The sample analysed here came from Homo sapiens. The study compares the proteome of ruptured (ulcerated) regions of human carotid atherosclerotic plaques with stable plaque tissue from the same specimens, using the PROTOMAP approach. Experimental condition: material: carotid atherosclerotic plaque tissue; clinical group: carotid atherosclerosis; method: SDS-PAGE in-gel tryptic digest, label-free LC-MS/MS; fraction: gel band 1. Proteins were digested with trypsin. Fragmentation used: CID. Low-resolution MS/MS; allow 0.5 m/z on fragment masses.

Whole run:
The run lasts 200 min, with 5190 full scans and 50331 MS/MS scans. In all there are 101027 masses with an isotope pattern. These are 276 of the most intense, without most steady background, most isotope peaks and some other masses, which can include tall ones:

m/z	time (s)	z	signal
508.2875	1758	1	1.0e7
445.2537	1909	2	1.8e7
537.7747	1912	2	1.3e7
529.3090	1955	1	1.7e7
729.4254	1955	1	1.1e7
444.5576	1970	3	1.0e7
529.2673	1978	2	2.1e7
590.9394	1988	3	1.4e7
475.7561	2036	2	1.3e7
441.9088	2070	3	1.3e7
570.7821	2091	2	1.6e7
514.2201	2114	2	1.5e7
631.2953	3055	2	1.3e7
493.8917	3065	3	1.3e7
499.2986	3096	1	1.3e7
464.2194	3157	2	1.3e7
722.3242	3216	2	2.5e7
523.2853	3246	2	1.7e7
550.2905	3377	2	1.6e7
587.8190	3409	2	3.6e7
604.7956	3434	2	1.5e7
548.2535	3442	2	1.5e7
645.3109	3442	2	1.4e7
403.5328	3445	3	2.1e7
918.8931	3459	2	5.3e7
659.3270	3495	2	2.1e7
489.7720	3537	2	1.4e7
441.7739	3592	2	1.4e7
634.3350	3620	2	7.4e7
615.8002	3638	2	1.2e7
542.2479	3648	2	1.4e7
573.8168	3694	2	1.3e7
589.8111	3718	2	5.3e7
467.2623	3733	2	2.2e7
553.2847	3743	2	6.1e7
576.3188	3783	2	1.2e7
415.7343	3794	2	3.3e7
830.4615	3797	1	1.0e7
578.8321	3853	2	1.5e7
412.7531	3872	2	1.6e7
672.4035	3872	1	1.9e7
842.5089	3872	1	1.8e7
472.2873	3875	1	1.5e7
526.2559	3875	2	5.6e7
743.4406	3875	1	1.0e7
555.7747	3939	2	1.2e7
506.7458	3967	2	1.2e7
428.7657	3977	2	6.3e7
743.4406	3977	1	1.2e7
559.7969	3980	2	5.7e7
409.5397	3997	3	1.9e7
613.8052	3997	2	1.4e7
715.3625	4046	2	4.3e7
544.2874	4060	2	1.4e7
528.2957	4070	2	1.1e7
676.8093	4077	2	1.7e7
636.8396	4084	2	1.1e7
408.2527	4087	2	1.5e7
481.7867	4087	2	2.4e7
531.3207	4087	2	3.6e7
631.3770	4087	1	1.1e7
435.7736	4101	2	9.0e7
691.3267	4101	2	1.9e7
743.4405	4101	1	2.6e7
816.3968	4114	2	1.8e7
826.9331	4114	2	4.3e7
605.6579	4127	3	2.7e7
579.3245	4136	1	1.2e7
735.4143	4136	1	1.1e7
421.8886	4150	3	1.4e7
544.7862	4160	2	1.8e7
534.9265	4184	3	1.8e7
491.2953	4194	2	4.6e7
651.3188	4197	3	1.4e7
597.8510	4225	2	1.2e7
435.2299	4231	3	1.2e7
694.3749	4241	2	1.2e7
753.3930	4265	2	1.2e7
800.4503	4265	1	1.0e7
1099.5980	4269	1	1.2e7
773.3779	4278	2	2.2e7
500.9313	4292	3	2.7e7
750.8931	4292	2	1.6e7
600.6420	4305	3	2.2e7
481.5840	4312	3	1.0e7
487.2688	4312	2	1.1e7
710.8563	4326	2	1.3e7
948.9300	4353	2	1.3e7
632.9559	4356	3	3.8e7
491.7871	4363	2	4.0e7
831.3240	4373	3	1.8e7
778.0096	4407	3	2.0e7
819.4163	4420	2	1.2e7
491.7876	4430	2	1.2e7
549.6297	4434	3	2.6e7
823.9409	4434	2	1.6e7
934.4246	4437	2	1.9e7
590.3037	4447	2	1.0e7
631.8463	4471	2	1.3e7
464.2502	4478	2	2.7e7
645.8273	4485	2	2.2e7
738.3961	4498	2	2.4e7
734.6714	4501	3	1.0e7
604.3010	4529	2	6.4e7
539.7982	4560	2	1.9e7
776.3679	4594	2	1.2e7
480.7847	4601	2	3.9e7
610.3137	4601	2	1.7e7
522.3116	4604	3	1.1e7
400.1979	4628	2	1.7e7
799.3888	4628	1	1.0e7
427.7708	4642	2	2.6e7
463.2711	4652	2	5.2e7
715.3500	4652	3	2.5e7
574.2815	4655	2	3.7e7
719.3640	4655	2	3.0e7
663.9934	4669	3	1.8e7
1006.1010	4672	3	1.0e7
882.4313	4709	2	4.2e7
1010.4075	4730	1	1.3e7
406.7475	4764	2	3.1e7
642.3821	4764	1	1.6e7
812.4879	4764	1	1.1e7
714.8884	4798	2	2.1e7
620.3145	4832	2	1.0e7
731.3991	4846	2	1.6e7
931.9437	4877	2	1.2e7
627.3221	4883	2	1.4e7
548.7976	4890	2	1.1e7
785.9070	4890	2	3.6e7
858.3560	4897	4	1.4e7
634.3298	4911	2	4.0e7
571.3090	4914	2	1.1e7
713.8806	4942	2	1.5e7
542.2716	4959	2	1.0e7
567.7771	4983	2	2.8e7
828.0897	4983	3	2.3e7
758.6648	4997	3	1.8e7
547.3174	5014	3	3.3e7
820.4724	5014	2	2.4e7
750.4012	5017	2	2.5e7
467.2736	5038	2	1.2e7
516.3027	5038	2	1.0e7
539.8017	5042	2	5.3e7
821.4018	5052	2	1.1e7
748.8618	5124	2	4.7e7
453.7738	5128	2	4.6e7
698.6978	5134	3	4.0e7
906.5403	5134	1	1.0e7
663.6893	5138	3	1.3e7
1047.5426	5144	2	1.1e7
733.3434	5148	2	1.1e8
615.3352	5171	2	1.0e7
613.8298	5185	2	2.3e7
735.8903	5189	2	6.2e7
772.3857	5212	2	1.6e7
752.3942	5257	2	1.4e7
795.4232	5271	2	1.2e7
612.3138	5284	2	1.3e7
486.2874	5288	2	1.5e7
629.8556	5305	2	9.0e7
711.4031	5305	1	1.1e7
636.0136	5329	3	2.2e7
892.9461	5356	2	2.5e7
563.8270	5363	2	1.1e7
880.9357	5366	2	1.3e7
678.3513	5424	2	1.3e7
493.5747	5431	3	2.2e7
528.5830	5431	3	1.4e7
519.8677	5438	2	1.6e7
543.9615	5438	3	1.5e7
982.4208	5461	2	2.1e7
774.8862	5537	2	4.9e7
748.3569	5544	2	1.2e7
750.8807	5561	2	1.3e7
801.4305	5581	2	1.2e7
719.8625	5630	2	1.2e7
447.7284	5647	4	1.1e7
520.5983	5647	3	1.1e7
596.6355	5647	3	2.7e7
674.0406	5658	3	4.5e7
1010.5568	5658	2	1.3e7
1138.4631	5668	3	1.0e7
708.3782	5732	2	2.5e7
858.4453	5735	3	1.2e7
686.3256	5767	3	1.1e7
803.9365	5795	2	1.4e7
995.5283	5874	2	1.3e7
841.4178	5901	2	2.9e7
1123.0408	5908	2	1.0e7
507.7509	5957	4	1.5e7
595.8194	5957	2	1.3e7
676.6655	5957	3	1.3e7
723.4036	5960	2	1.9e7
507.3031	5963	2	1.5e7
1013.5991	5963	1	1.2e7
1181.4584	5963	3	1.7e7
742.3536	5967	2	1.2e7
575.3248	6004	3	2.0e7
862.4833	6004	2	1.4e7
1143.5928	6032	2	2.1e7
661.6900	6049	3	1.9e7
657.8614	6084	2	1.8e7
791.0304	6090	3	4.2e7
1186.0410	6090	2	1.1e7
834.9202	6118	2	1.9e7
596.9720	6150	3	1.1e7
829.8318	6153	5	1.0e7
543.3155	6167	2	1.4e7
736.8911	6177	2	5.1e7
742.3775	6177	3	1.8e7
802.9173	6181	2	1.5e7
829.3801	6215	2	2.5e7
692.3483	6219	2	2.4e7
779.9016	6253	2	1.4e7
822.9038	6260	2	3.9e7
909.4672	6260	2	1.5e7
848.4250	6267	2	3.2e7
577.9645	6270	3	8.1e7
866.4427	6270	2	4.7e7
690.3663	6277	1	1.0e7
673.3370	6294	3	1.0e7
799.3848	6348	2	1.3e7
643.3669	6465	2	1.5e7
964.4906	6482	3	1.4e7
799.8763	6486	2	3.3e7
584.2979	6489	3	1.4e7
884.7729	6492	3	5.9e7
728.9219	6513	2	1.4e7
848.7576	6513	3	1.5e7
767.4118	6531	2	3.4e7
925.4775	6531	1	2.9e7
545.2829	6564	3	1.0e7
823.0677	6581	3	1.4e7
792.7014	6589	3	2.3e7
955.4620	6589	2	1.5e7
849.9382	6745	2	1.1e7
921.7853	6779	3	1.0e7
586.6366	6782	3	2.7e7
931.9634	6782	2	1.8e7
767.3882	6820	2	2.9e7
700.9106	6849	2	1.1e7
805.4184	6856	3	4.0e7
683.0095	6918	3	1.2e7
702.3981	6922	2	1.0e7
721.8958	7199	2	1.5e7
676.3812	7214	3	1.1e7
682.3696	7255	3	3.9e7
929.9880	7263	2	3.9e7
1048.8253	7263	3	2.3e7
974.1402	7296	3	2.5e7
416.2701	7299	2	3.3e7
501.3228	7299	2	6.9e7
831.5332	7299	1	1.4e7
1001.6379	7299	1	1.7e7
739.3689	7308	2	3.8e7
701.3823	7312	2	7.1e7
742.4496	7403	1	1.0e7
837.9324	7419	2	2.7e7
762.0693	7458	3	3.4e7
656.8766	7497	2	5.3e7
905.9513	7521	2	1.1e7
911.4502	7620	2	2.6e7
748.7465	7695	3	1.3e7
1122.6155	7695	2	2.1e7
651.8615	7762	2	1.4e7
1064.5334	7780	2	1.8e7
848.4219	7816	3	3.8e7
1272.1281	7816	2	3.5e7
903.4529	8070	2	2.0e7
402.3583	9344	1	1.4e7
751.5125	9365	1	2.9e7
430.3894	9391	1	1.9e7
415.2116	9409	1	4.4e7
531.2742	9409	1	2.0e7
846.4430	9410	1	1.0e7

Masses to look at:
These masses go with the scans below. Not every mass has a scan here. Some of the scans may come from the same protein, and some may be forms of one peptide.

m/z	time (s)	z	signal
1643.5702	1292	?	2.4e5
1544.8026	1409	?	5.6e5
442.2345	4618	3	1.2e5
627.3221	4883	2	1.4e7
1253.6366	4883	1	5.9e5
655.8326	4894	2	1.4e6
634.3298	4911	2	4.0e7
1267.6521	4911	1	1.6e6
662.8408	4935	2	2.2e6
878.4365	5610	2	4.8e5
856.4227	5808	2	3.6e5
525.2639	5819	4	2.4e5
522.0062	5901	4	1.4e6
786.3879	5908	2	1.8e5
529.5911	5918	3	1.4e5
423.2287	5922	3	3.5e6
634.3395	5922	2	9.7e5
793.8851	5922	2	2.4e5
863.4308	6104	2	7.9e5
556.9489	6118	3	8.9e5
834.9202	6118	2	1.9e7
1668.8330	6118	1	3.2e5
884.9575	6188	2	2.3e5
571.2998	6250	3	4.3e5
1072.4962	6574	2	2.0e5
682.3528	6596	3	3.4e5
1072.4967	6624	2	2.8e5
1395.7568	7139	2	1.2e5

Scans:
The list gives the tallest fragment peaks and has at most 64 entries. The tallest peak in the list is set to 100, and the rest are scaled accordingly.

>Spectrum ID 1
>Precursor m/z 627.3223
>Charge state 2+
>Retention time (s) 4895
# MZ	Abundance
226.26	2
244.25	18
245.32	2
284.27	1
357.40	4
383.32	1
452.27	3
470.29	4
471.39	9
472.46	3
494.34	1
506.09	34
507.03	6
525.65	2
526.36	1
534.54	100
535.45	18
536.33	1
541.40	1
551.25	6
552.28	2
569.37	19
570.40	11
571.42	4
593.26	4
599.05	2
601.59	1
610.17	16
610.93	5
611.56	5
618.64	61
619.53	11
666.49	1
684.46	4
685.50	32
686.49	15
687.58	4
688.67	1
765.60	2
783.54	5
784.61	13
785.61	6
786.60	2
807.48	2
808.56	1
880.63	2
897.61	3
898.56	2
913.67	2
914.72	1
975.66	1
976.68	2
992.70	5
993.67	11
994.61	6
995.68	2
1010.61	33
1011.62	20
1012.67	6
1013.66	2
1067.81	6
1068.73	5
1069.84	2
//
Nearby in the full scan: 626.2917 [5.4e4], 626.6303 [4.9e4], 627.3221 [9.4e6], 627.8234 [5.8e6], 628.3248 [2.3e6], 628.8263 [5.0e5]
Assignments: y3 +LPK at 357.40, y4 +N at 471.39, y6 +DV at 685.50, y7 +V at 784.61, y9 +PE at 1010.61, y9++ at 506.09, y10 +G at 1067.81, y10++ at 534.54, y11++ +E at 599.05, b5 at 470.29, b6 +V at 569.37, b7 +D at 684.46, b8 +V at 783.54, b9 +N at 897.61, y9-NH3 at 993.67, b5-H2O at 452.27, y2 or b3 at 244.25, parent-H2O++ at 618.64, y4 M+1 at 472.46, y6 M+1 at 686.49, y7 M+1 at 785.61, b9 M+1 at 898.56, y9-NH3 M+1 at 994.61, y9 M+1 at 1011.62
Call: GEGPEVDVNLPK (confidence 99%)

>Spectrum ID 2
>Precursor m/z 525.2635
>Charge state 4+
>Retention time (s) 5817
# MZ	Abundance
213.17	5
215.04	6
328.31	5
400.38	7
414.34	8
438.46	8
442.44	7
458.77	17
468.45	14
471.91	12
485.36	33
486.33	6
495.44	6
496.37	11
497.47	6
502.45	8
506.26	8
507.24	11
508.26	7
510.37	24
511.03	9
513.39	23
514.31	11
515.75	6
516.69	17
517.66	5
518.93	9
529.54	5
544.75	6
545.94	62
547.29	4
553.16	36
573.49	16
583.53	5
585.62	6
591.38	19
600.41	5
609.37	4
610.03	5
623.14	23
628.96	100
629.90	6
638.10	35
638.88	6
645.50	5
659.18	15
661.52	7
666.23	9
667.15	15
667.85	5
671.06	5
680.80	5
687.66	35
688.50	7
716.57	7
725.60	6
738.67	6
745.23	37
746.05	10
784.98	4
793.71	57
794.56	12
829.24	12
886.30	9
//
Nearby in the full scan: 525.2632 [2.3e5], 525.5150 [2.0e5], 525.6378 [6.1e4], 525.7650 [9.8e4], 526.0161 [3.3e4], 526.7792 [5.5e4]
Assignments: y4 at 583.53, y9++ at 544.75, y10++ +E(cam) at 638.10, y11++ +V at 687.66, y11+++ at 458.77, y12++ +D at 745.23, y13++ +P at 793.71, y14++ +A at 829.24, y14+++ at 553.16, y15++ +N at 886.30, y17+++ +DI at 667.15, b2 +VD at 215.04, b3 +I at 328.31, b5 +NA at 513.39, y16+++ or y10-H2O++ at 628.96
Call: VDINAPDVE(cam)VHGPDWHLK (confidence 20%) or VDINAPD(cam)VEVHGPDWHLK (confidence 15%) or VDINAPDVEVH(cam)GPDWHLK (confidence 15%) or VDINAPDVEVHGPD(cam)WHLK (confidence 10%)
Too few site-determining ions to place the modification firmly.

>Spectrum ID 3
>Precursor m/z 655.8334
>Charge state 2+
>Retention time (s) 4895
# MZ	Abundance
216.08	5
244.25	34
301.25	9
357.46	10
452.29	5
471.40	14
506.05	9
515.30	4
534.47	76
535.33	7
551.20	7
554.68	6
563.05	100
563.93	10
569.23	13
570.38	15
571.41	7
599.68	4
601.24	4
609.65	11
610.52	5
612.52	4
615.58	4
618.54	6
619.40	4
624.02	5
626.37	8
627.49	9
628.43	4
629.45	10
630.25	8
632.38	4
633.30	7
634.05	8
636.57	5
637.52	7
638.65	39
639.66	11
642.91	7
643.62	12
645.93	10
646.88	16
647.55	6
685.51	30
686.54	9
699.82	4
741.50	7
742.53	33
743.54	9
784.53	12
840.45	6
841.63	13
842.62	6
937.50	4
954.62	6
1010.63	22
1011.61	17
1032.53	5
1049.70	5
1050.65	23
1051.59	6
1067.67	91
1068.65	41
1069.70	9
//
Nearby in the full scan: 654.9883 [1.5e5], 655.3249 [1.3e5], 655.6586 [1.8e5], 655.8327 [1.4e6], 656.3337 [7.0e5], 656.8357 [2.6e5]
Assignments: none
Call: unidentified

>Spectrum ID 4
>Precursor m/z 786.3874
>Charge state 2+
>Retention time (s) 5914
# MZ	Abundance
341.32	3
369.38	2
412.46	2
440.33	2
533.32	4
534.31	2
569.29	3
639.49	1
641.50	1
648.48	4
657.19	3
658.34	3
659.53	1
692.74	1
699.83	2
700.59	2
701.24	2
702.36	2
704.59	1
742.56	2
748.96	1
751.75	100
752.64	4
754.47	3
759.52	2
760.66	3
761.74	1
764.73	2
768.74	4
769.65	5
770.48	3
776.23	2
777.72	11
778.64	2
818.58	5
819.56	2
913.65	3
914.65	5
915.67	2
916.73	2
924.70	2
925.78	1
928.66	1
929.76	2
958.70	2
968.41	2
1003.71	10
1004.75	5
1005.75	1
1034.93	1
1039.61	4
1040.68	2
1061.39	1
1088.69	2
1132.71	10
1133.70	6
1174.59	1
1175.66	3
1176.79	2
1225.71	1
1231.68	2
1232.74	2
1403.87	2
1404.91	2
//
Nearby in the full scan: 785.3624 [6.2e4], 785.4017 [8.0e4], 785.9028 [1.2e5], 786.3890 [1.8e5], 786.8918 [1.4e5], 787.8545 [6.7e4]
Assignments: y4 at 533.32, y5 +D at 648.48, y7 +GL at 818.58, y9 +GQ at 1003.71, y10 +E at 1132.71, y11 +V at 1231.68, b3 +APD(cam) at 341.32, b4 +V at 440.33, b5 +E at 569.29, b7 +GQ at 754.47, b10 +GLD at 1039.61, b11 +W at 1225.71, parent-H2O++ at 777.72, y4 M+1 at 534.31, y7 M+1 at 819.56, y9 M+1 at 1004.75, b10 M+1 at 1040.68, y10 M+1 at 1133.70, y11 M+1 at 1232.74
Call: APD(cam)VEGQGLDWSLK (confidence 75%) or (cam)-APDVEGQGLDWSLK (confidence 10%)
Too few site-determining ions to place the modification firmly.

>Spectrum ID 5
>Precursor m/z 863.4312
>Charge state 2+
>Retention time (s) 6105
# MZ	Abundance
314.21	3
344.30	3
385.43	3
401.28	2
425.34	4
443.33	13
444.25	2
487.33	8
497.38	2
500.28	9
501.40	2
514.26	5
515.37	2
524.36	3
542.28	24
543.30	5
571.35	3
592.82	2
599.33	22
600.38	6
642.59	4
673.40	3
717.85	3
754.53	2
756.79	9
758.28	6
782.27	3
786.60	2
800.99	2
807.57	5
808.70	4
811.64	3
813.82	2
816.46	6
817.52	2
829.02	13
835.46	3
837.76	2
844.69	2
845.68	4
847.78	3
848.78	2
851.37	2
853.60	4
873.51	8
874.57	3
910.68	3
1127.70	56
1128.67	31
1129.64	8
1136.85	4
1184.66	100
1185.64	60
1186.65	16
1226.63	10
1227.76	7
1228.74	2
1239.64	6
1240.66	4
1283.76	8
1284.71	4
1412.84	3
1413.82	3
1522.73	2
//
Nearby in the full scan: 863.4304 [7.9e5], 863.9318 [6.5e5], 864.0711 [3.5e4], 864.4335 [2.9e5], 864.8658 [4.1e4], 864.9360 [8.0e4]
Assignments: y5 at 487.33, y6 +E(cam) at 673.40, y7 +L at 786.60, y8 +S at 873.51, y11 +PDV at 1184.66, y11++ at 592.82, y12 +V at 1283.76, y12++ at 642.59, y13 +E at 1412.84, y14++ +V at 756.79, b3 +VDV at 314.21, b4 +E at 443.33, b5 +V at 542.28, b7 +PD at 754.53, b8 +V at 853.60, b11 +SLE(cam) at 1239.64, b14 +GPE at 1522.73, b4-H2O at 425.34, b5-H2O at 524.36, b8-H2O at 835.46, a5 at 514.26, b4 M+1 at 444.25, b5 M+1 at 543.30, y8 M+1 at 874.57, y11 M+1 at 1185.64, b11 M+1 at 1240.66, y12 M+1 at 1284.71, y13 M+1 at 1413.82
Call: VDVEVPDVSLE(cam)GPEGK (confidence 60%) or VDVEVPDVSLEGPE(cam)GK (confidence 15%)
Too few site-determining ions to place the modification firmly.

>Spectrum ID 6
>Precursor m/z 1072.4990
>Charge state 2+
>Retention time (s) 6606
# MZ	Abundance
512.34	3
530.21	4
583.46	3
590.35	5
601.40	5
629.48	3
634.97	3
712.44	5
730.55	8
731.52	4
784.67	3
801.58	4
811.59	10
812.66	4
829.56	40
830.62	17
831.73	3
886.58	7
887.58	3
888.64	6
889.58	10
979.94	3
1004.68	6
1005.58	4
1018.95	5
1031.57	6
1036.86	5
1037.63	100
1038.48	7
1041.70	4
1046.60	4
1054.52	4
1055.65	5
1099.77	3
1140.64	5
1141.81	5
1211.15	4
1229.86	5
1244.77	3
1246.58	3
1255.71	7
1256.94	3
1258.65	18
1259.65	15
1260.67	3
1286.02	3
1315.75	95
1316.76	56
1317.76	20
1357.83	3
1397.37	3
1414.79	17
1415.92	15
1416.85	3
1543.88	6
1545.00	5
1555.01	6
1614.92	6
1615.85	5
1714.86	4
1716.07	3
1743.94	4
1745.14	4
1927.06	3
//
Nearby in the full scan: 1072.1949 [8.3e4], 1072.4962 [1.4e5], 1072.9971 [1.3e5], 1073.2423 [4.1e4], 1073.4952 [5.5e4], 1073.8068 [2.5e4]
Assignments: y5 at 590.35, y7 +LE(cam) at 889.58, y8 +D at 1004.68, y11 +PDV at 1315.75, y12 +V at 1414.79, y13 +E at 1543.88, y14 +A at 1614.92, y15 +E at 1743.94, b6 at 601.40, b7 +E at 730.55, b8 +V at 829.56, b10 +PD at 1041.70, b11 +V at 1140.64, b12 +D at 1255.71, b14 +LE(cam) at 1555.01, b15 +C(cam) at 1714.86, b17 +PD at 1927.06, b5-H2O at 512.34, b6-H2O at 583.46, b7-H2O at 712.44, b8-H2O at 811.59, a8 at 801.58, b7 M+1 at 731.52, b8-H2O M+1 at 812.66, b8 M+1 at 830.62, y8 M+1 at 1005.58, b11 M+1 at 1141.81, y11 M+1 at 1316.76, y12 M+1 at 1415.92, y13 M+1 at 1545.00, y14 M+1 at 1615.85
Call: GPFVEAEVPDVDLE(cam)C(cam)PDAK (confidence 70%)

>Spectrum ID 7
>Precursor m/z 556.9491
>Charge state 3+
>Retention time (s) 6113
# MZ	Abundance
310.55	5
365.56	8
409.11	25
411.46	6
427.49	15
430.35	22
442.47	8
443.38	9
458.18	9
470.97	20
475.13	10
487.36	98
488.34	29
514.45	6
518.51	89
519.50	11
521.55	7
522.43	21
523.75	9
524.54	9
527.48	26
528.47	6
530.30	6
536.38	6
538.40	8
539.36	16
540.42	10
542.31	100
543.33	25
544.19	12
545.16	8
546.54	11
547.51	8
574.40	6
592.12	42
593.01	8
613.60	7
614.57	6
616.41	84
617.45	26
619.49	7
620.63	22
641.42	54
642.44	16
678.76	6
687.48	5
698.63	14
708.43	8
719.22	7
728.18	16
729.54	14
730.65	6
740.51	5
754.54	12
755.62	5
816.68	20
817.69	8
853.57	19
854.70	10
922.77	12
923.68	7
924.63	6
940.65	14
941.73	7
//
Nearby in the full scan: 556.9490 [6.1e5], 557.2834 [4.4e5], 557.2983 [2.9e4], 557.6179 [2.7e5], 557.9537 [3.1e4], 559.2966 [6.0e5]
Assignments: y4 at 430.35, y5 +G at 487.36, y6 +E at 616.41, y7 +L at 729.54, y8 +S at 816.68, y8++ at 409.11, y14++ at 728.18, b4 at 443.38, b5 +V at 542.31, b7 +PD at 754.54, b8 +V at 853.57, b8++ at 427.49, b9 +S at 940.65, b9++ at 470.97, b10++ +L at 527.48, b11++ +E at 592.12, b12++ +G at 620.63, b10-H2O++ at 518.51, a5 at 514.45, y5 M+1 at 488.34, b5 M+1 at 543.33, y6 M+1 at 617.45, y7 M+1 at 730.65, b7 M+1 at 755.62, y8 M+1 at 817.69, b8 M+1 at 854.70, b9 M+1 at 941.73
Call: VDVEVPDVSLEGPEGK (confidence 99%)

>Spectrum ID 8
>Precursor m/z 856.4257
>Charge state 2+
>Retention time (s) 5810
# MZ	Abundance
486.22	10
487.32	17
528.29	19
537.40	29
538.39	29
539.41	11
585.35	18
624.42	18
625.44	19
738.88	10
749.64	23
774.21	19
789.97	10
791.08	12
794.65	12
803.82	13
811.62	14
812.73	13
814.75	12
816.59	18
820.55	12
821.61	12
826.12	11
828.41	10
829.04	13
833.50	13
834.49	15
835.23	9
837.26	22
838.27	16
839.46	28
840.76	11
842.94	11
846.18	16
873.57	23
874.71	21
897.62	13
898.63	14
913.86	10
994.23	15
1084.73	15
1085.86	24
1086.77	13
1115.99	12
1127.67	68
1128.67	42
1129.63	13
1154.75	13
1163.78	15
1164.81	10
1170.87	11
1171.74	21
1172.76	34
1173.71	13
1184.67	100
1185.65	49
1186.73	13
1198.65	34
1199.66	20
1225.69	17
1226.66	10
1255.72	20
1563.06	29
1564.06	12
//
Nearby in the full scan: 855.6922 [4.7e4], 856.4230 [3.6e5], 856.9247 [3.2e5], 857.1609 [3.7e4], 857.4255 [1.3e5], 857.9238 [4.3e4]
Assignments: y5 at 487.32, y8 +SLE(cam) at 873.57, y11 +PDV at 1184.67, y12 +A at 1255.72, y14++ +IE at 749.64, b5 at 528.29, b6 +P at 625.44, b8 +DV at 839.46, b11 +SLE(cam) at 1225.69, y11 M+1 at 1185.65, b11 M+1 at 1226.66
Call: VDIEAPDVSLE(cam)GPEGK (confidence 25%) or VDIEAPDVSLEGPE(cam)GK (confidence 5%)
Too few site-determining ions to place the modification firmly.

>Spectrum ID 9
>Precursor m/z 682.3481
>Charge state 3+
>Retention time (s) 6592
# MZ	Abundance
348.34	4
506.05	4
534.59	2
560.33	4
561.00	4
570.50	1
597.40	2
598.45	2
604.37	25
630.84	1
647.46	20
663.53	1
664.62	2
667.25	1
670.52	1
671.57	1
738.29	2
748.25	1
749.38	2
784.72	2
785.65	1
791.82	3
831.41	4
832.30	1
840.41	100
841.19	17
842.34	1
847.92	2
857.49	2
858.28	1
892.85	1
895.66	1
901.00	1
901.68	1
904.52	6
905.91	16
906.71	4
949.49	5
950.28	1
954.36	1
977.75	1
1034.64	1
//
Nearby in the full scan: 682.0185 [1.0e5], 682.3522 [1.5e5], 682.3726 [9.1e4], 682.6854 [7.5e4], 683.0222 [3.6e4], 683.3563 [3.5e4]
Assignments: y10++ at 534.59, y15++ at 791.82, y16++ +P at 840.41, y17++ +M at 905.91, y17+++ at 604.37, y18++ +S at 949.49
Call: FSMPSLKGEGPEVDVN(deam)LPK (confidence 45%)

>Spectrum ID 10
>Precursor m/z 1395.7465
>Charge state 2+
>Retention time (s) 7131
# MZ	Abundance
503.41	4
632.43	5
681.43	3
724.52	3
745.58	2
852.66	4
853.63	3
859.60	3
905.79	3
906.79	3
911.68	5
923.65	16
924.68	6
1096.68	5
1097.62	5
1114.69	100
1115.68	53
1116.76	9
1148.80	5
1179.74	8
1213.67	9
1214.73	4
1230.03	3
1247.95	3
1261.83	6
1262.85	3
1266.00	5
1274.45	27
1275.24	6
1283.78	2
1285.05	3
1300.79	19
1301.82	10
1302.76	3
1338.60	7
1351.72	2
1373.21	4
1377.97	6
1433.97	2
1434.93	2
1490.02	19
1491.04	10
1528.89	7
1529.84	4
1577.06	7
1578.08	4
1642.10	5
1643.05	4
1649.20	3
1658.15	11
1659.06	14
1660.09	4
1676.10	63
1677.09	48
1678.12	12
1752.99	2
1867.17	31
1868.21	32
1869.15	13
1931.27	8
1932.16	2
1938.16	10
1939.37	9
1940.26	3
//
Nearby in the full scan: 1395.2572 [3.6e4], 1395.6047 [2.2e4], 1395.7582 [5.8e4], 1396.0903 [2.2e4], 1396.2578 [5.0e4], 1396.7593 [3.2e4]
Assignments: y5 at 503.41, y6 +E at 632.43, y7 +I at 745.58, y8 +N at 859.60, y11 +PSA at 1114.69, y12 +V at 1213.67, y13 +S at 1300.79, y15 +EV at 1528.89, y16 +L at 1642.10, y18 +PQ at 1867.17, y19 +A at 1938.16, y25++ at 1274.45, y26++ +K at 1338.60, b8 at 724.52, b9 +Q at 852.66, b10 +A at 923.65, b12 +PQ at 1148.80, b13 +L at 1261.83, b15 +EV at 1490.02, b16 +S at 1577.06, b17 +V at 1676.10, b20 +PSA at 1931.27, y11-H2O at 1096.68, y11-NH3 at 1097.62, y13-NH3 at 1283.78, y17-NH3 at 1752.99, b10-H2O at 905.79, b17-H2O at 1658.15, b17-NH3 at 1659.06, b10 M+1 at 924.68, y11 M+1 at 1115.68, y12 M+1 at 1214.73, b13 M+1 at 1262.85, y13 M+1 at 1301.82, b15 M+1 at 1491.04, y15 M+1 at 1529.84, b16 M+1 at 1578.08, y16 M+1 at 1643.05, b17-NH3 M+1 at 1660.09, b17 M+1 at 1677.09, y18 M+1 at 1868.21, b20 M+1 at 1932.16
Call: GGKPGLTIQAPQLEVSVPSANIEGLEGK via the M+1 peak (confidence 50%) or GGKPGLTIQAPQ(deam)LEVSVPSANIEGLEGK (confidence 10%) or GGKPGLTIQAPQLEVSVPSAN(deam)IEGLEGK (confidence 5%) or GGKPGLTIQ(deam)APQLEVSVPSANIEGLEGK (confidence 5%)

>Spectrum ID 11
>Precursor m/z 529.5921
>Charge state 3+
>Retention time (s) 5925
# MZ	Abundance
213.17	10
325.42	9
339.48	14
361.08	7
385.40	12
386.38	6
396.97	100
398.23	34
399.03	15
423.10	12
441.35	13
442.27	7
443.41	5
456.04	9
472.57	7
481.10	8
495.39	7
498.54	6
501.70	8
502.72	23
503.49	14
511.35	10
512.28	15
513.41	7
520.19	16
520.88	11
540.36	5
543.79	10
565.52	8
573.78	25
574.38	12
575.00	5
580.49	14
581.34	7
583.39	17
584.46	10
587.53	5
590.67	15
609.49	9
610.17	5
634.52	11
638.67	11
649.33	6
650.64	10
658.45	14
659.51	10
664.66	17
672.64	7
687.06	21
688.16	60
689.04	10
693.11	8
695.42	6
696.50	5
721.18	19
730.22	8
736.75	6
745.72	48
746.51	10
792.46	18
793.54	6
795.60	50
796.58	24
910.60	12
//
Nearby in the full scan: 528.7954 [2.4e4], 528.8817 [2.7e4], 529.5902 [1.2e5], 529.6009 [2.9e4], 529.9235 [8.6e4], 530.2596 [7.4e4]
Assignments: y4 at 583.39, y6 +PD at 795.60, y6++ at 398.23, y7 +D at 910.60, y7++ at 456.04, y9++ +VH at 573.78, y10++ +E at 638.67, y11++ +V at 688.16, y12++ +D at 745.72, b2 +PD at 213.17, b4 +VE at 441.35, b5 +V at 540.36, b6++ +H at 339.48, b7 +D at 792.46, b7++ at 396.97, b9++ +PD at 502.72, b11++ +WH at 664.66, b12++ +L at 721.18, b7 M+1 at 793.54, y6 M+1 at 796.58
Call: PDVEVHDPDWHLK (confidence 99%)

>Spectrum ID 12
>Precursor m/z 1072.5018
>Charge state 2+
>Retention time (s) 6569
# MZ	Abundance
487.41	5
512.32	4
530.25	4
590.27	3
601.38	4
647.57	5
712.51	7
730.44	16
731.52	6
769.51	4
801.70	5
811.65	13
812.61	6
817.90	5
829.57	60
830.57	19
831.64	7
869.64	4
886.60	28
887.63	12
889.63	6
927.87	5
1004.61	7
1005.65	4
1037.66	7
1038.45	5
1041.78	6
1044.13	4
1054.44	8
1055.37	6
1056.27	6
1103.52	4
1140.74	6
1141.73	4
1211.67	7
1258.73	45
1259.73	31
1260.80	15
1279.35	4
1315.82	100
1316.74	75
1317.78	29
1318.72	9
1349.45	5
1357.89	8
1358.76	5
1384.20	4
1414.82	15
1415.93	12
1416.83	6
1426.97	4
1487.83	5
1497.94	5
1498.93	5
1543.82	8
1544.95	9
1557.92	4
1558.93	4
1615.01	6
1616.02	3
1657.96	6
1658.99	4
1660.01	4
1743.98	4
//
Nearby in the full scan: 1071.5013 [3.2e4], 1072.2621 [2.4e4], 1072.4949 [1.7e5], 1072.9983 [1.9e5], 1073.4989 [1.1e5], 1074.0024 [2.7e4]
Assignments: y4 at 487.41, y5 +C(cam) at 647.57, y7 +LE at 889.63, y8 +D at 1004.61, y11 +PDV at 1315.82, y12 +V at 1414.82, y13 +E at 1543.82, y14 +A at 1615.01, y15 +E at 1743.98, y18++ +PFV at 1044.13, b6 at 601.38, b7 +E at 730.44, b8 +V at 829.57, b10 +PD at 1041.78, b11 +V at 1140.74, b14 +DLE at 1497.94, b15 +C(cam) at 1657.96, b5-H2O at 512.32, b7-H2O at 712.51, b8-H2O at 811.65, a8 at 801.70, b7 M+1 at 731.52, b8-H2O M+1 at 812.61, b8 M+1 at 830.57, y8 M+1 at 1005.65, b11 M+1 at 1141.73, y11 M+1 at 1316.74, y12 M+1 at 1415.93, b14 M+1 at 1498.93, y13 M+1 at 1544.95, y14 M+1 at 1616.02, b15 M+1 at 1658.99
Call: GPFVEAEVPDVDLEC(cam)PD(cam)AK (confidence 70%)

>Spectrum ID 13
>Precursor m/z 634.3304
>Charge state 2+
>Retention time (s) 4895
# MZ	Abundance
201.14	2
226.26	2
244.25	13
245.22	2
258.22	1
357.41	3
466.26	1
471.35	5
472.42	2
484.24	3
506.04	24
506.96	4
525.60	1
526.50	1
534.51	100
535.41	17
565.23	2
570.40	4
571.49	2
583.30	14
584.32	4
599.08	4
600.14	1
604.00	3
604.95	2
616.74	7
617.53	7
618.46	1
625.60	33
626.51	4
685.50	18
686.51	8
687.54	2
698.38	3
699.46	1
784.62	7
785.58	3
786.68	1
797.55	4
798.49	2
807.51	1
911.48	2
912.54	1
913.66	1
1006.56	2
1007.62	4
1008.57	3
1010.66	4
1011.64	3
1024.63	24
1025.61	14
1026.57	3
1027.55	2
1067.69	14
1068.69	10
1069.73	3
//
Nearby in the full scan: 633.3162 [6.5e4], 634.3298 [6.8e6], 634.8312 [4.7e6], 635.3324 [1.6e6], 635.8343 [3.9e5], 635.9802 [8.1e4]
Assignments: y2 +PK at 244.25, y3 +L at 357.41, y4 +N at 471.35, y5 +V at 570.40, y6 +D at 685.50, y7 +V at 784.62, y9 +PE at 1010.66, y9++ at 506.04, y10 +G at 1067.69, y10++ at 534.51, y11++ +E at 599.08, b2 +AE at 201.14, b3 +G at 258.22, b5 +PE at 484.24, b6 +V at 583.30, b7 +D at 698.38, b8 +V at 797.55, b9 +N at 911.48, b10 +L at 1024.63, b10-H2O at 1006.56, b10-NH3 at 1007.62, parent-H2O++ at 625.60, y4 M+1 at 472.42, y5 M+1 at 571.49, b6 M+1 at 584.32, y6 M+1 at 686.51, b7 M+1 at 699.46, y7 M+1 at 785.58, b8 M+1 at 798.49, b9 M+1 at 912.54, b10-NH3 M+1 at 1008.57, y9 M+1 at 1011.64, b10 M+1 at 1025.61, y10 M+1 at 1068.69
Call: AEGPEVDVNLPK (confidence 99%)

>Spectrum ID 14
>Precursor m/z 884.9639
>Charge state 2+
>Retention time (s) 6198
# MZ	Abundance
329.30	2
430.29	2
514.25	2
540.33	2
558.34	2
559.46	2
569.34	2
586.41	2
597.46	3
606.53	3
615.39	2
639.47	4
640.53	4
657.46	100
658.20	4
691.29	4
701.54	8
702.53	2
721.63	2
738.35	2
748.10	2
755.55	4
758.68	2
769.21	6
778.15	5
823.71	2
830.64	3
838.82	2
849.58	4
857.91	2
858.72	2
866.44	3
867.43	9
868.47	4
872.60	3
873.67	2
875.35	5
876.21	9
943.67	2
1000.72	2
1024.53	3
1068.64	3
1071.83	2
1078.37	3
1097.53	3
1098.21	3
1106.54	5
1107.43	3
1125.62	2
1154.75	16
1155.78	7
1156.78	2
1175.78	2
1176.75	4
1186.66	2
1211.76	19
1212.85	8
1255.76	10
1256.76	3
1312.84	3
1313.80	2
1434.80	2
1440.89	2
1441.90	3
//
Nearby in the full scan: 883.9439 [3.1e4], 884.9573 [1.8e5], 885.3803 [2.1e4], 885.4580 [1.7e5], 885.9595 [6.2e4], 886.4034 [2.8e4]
Assignments: none
Call: unidentified

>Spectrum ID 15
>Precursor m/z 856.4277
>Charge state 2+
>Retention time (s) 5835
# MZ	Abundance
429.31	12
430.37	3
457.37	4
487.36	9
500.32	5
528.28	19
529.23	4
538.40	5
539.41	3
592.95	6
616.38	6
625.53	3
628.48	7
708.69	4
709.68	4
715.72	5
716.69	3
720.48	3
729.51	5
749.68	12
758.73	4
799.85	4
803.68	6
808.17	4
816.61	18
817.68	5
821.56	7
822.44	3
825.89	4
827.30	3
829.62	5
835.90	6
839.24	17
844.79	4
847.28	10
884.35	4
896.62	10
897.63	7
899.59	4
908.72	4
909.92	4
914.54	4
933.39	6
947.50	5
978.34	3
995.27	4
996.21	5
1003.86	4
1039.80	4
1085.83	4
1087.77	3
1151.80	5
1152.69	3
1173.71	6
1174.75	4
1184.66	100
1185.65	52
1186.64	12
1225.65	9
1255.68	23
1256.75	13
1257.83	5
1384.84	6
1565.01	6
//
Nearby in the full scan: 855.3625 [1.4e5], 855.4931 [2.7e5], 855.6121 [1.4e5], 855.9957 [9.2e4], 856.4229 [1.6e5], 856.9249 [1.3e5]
Assignments: y5 at 487.36, y6 +E at 616.38, y7 +L at 729.51, y8 +S at 816.61, y11 +PD(cam)V at 1184.66, y11++ at 592.95, y12 +A at 1255.68, y12++ at 628.48, y13 +E at 1384.84, y14++ +I at 749.68, b4 at 457.37, b5 +A at 528.28, b6 +P at 625.53, b8 +D(cam)V at 896.62, b11 +SLE at 1225.65, a4 at 429.31, a5 at 500.32, parent-H2O++ at 847.28, b5 M+1 at 529.23, y8 M+1 at 817.68, y11 M+1 at 1185.65, y12 M+1 at 1256.75
Call: VDIEAPD(cam)VSLEGPEGK (confidence 65%)

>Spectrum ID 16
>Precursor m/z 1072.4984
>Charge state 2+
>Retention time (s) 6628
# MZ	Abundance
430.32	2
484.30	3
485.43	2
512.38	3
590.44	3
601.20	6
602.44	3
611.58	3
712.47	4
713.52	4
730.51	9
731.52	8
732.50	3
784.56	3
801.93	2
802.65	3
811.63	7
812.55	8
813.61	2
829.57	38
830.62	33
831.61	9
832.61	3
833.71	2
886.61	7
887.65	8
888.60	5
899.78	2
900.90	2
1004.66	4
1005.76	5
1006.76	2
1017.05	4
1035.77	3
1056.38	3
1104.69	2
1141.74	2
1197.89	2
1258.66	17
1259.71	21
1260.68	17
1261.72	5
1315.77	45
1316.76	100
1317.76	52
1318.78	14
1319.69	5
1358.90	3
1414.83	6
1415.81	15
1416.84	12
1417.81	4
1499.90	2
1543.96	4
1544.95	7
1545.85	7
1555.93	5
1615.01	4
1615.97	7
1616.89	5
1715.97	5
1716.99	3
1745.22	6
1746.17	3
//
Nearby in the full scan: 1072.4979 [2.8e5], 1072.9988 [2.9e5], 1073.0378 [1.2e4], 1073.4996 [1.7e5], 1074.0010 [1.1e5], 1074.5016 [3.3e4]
Assignments: y4 at 430.32, y5 +C(cam) at 590.44, y8 +D(cam)LE at 1004.66, y11 +PDV at 1315.77, y12 +V at 1414.83, y13 +E at 1543.96, y14 +A at 1615.01, b7 at 730.51, b8 +V at 829.57, b5-H2O at 512.38, b7-H2O at 712.47, b8-H2O at 811.63, b8-NH3 at 812.55, b8-NH3 M+1 at 813.61
Call: GPFVEAEVPDVD(cam)LEC(cam)PDAK (confidence 15%) or GPFVEAEVPD(cam)VDLEC(cam)PDAK (confidence 15%) or GPFVEAEVPDVDLE(cam)C(cam)PDAK (confidence 5%)
Too few site-determining ions to place the modification firmly.

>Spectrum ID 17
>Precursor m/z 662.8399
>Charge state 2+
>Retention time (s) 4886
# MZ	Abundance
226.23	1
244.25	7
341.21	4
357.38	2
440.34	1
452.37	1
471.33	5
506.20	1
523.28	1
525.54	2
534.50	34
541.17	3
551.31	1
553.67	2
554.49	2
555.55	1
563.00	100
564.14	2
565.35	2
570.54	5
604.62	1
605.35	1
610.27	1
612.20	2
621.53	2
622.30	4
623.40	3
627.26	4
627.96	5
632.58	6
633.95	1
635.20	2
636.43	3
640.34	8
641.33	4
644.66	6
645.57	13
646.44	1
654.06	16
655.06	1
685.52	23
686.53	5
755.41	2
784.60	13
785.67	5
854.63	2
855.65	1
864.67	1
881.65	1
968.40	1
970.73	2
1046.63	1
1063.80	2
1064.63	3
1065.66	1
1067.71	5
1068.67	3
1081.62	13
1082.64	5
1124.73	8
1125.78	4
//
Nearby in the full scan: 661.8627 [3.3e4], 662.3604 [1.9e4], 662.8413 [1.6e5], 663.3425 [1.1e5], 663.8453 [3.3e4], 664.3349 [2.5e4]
Compared with scan 13, this peptide measures about 57.02 Da heavier. The peaks in common include scan 13's y2, y3, y4, y5, y6 and y7. Shifted by that mass: scan 13's b6 to 640.34, b7 to 755.41, b8 to 854.63, b10 to 1081.62, y9 to 1067.71.
Assignments: y2 +PK at 244.25, y3 +L at 357.38, y4 +N at 471.33, y5 +V at 570.54, y6 +D at 685.52, y7 +V at 784.60, y9 +PE(cam) at 1067.71, y9++ at 534.50, y10 +G at 1124.73, y10++ at 563.00, b6 at 640.34, b7 +D at 755.41, b8 +V at 854.63, b10 +NL at 1081.62, b6-H2O at 622.30, b10-NH3 at 1064.63, parent-H2O++ at 654.06, b6 M+1 at 641.33, y6 M+1 at 686.53, y7 M+1 at 785.67, b8 M+1 at 855.65, b10-NH3 M+1 at 1065.66, y9 M+1 at 1068.67, b10 M+1 at 1082.64, y10 M+1 at 1125.78
Call: AEGPE(cam)VDVNLPK (confidence 90%)

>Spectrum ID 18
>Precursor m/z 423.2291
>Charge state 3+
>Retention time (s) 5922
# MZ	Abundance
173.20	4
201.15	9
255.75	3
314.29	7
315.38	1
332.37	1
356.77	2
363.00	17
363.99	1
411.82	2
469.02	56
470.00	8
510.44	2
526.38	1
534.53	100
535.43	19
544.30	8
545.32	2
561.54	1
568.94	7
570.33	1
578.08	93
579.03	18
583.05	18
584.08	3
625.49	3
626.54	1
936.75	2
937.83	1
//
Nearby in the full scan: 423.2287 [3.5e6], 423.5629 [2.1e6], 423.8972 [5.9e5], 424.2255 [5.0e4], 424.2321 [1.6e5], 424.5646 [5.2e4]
Assignments: y4 at 510.44, y4++ at 255.75, y5 +D at 625.49, y6++ +V at 363.00, y8 +PD at 936.75, y8++ at 469.02, y9++ +M at 534.53, y9+++ at 356.77, y10++ +S at 578.08, b2 +IS at 201.15, b5 +MPD at 544.30, y10-H2O++ at 568.94, b3-H2O at 314.29, a2 at 173.20, b5 M+1 at 545.32, y5 M+1 at 626.54, y8 M+1 at 937.83
Call: ISMPDVDLHLK (confidence 99%)

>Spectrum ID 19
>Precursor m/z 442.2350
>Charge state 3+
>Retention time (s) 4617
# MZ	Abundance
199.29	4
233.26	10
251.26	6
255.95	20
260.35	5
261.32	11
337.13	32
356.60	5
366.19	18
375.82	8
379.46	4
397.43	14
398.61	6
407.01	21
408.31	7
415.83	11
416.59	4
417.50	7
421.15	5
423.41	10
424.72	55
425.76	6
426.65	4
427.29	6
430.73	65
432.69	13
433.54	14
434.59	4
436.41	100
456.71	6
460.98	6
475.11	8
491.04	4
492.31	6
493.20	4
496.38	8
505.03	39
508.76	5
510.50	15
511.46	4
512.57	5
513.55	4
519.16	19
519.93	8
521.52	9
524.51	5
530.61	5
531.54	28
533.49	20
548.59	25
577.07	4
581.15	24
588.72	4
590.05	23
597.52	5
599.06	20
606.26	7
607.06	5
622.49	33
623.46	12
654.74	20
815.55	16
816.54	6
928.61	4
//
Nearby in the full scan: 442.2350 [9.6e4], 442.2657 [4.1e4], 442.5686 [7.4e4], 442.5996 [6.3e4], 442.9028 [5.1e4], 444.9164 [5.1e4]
Assignments: none
Call: not identified

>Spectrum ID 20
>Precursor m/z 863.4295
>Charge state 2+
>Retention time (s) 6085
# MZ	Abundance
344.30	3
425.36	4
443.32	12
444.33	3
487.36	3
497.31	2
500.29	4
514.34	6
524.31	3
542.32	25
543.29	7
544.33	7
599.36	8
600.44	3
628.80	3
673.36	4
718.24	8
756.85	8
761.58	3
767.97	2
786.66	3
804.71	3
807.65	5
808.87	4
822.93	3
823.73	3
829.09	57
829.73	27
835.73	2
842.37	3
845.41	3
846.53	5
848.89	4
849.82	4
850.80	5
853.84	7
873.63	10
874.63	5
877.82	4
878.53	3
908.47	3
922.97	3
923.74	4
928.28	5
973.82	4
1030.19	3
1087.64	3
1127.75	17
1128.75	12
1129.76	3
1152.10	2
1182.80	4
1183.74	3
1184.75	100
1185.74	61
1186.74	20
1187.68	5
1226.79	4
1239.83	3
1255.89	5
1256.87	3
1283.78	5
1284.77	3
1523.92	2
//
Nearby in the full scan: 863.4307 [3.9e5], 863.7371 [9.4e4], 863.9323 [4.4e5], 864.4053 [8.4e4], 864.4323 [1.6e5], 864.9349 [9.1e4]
Against scan 7, the neutral mass is about 57.02 Da heavier. The peaks in common include that scan's b4 and b5. Moved by the same mass: scan 7's y4 to 487.36, y5 to 544.33, y6 to 673.36, y7 to 786.66, y8 to 873.63.
Assignments: y4 at 487.36, y5 +G at 544.33, y6 +E at 673.36, y7 +L at 786.66, y8 +S at 873.63, y10 +DV at 1087.64, y11 +P at 1184.75, y12 +V at 1283.78, y14++ +VE at 756.85, b4 at 443.32, b5 +V at 542.32, b11 at 1182.80, b12 +G at 1239.83, b4-H2O at 425.36, b5-H2O at 524.31, a5 at 514.34, b4 M+1 at 444.33, b5 M+1 at 543.29, y8 M+1 at 874.63, b11 M+1 at 1183.74, y11 M+1 at 1185.74, y12 M+1 at 1284.77
Call: VDVEVPDVSLEGPE(cam)GK (confidence 70%)

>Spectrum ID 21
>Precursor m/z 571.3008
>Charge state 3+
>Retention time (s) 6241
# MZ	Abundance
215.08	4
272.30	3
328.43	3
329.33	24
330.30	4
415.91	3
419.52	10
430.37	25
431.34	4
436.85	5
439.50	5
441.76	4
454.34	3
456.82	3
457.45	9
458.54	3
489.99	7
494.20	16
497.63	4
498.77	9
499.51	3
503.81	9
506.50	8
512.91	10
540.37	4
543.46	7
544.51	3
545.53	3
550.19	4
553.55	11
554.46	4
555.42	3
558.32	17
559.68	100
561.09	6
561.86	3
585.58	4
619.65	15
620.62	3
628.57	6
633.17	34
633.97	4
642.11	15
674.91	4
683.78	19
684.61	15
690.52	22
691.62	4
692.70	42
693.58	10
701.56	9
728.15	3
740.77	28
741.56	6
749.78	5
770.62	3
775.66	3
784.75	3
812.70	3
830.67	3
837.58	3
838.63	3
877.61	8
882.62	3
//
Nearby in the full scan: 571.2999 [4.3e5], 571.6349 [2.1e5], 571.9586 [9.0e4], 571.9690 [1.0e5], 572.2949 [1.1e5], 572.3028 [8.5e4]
Assignments: y2 +PR at 272.30, y3 +G at 329.33, y4 +T at 430.37, y5 +L at 543.46, y7 +GT at 701.56, y8 +E at 830.67, y8++ at 415.91, y12++ at 628.57, b4 at 457.45, b5 +T at 558.32, b8 +PNL at 882.62, b12++ at 642.11, b13++ +T at 692.70, y12-H2O++ at 619.65, b5-H2O at 540.37, b12-H2O++ at 633.17, y4 M+1 at 431.34, b4 M+1 at 458.54, y5 M+1 at 544.51
Call: VDIETPNLEGTLTGPR (confidence 99%)

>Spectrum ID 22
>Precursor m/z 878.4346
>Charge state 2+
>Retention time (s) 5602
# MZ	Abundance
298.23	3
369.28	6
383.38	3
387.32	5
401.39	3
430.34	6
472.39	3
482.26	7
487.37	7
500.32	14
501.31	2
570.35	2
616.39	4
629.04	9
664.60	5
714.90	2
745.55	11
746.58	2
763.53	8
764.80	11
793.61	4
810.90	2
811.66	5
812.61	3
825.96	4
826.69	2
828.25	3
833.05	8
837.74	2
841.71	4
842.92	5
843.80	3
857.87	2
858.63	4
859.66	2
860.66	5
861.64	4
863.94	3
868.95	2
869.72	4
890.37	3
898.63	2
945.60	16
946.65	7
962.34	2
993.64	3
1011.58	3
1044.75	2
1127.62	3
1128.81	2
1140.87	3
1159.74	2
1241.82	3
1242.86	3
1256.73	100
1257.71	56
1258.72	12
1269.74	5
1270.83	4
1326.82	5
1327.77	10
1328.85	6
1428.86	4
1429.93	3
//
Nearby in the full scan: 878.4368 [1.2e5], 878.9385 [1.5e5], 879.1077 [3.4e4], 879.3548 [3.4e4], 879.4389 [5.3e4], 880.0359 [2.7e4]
Assignments: y4 at 487.37, y5 +E at 616.39, y6 +E at 745.55, y7 +I at 858.63, y8 +S at 945.60, y9 +V at 1044.75, y10 +D at 1159.74, y11 +P at 1256.73, y11++ at 629.04, y12 +A at 1327.77, y12++ at 664.60, y13 +T at 1428.86, y14++ +V at 764.80, b5 at 500.32, b8 +PDV at 811.66, b9 +S at 898.63, b10 +I at 1011.58, b12 +EE at 1269.74, b8-H2O at 793.61, b10-H2O at 993.64, a4 at 401.39, a5 at 472.39, parent-H2O++ at 869.72, b5 M+1 at 501.31, y6 M+1 at 746.58, b8 M+1 at 812.61, y7 M+1 at 859.66, y8 M+1 at 946.65, y11 M+1 at 1257.71, b12 M+1 at 1270.83, y12 M+1 at 1328.85, y13 M+1 at 1429.93
Call: IDVTAPDVSIEEPE(cam)GK (confidence 35%) or IDVTAPDVSIEE(cam)PEGK (confidence 35%)
Too few site-determining ions to place the modification firmly.

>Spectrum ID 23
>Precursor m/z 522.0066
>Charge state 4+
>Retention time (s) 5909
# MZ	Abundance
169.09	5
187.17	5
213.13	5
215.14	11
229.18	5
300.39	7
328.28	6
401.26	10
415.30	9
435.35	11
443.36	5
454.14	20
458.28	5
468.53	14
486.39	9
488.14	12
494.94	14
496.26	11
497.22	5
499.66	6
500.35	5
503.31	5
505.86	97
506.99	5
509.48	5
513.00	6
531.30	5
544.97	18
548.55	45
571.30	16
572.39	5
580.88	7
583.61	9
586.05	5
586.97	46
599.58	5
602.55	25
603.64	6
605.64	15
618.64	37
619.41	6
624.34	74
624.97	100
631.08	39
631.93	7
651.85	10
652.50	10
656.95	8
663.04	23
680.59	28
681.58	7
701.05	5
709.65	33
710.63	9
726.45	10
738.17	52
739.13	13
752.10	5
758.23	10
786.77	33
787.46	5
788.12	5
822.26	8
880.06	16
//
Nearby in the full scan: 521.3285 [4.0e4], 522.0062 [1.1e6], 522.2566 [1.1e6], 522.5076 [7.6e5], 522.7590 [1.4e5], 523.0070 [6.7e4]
Assignments: none
Call: none found

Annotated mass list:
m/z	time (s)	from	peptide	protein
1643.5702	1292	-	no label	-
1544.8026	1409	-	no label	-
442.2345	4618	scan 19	no label	-
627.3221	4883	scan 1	GEGPEVDVNLPK	AHNAK
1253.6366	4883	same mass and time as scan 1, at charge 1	GEGPEVDVNLPK	AHNAK
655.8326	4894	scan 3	no label	-
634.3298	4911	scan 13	AEGPEVDVNLPK	AHNAK
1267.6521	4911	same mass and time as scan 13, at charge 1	AEGPEVDVNLPK	AHNAK
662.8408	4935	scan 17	AEGPE(cam)VDVNLPK	AHNAK
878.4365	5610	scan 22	IDVTAPDVSIEEPE(cam)GK (only a guess)	AHNAK, if the peptide is right
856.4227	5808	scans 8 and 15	VDIEAPD(cam)VSLEGPEGK (uncertain)	AHNAK, if the peptide is right
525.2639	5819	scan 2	VDINAPDVE(cam)VHGPDWHLK (only a guess)	AHNAK, if the peptide is right
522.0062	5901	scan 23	no label	-
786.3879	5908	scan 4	APD(cam)VEGQGLDWSLK (site uncertain)	AHNAK
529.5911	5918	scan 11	PDVEVHDPDWHLK	AHNAK
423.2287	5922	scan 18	ISMPDVDLHLK	AHNAK
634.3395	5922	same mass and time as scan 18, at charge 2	ISMPDVDLHLK	AHNAK
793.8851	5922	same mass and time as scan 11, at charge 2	PDVEVHDPDWHLK	AHNAK
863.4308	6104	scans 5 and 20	VDVEVPDVSLEGPE(cam)GK (uncertain)	AHNAK, if the peptide is right
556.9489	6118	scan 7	VDVEVPDVSLEGPEGK	AHNAK
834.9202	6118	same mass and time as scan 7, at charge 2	VDVEVPDVSLEGPEGK	AHNAK
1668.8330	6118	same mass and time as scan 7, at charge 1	VDVEVPDVSLEGPEGK	AHNAK
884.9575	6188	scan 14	no label	-
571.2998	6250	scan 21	VDIETPNLEGTLTGPR	AHNAK
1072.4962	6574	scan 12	GPFVEAEVPDVDLEC(cam)PD(cam)AK (uncertain)	AHNAK, if the peptide is right
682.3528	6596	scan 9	FSMPSLKGEGPEVDVN(deam)LPK (only a guess)	AHNAK, if the peptide is right
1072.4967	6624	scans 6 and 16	GPFVEAEVPDVDLE(cam)C(cam)PDAK (uncertain)	AHNAK, if the peptide is right
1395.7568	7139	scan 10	GGKPGLTIQAPQLEVSVPSANIEGLEGK via the M+1 peak (uncertain)	AHNAK, if the peptide is right

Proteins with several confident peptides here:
- Scans 1, 4, 7, 11, 13, 17, 18 and 21: 7 peptides of Neuroblast differentiation-associated protein AHNAK (AHNAK, Q09666). These scans cover residues 541-556, 764-775, 818-828, 1112-1125, 1141-1152, 1290-1305 and 1699-1711 of its 5890 residues. Scans 2, 5, 6, 8, 9, 10, 12, 15, 16, 20 and 22 may belong here too.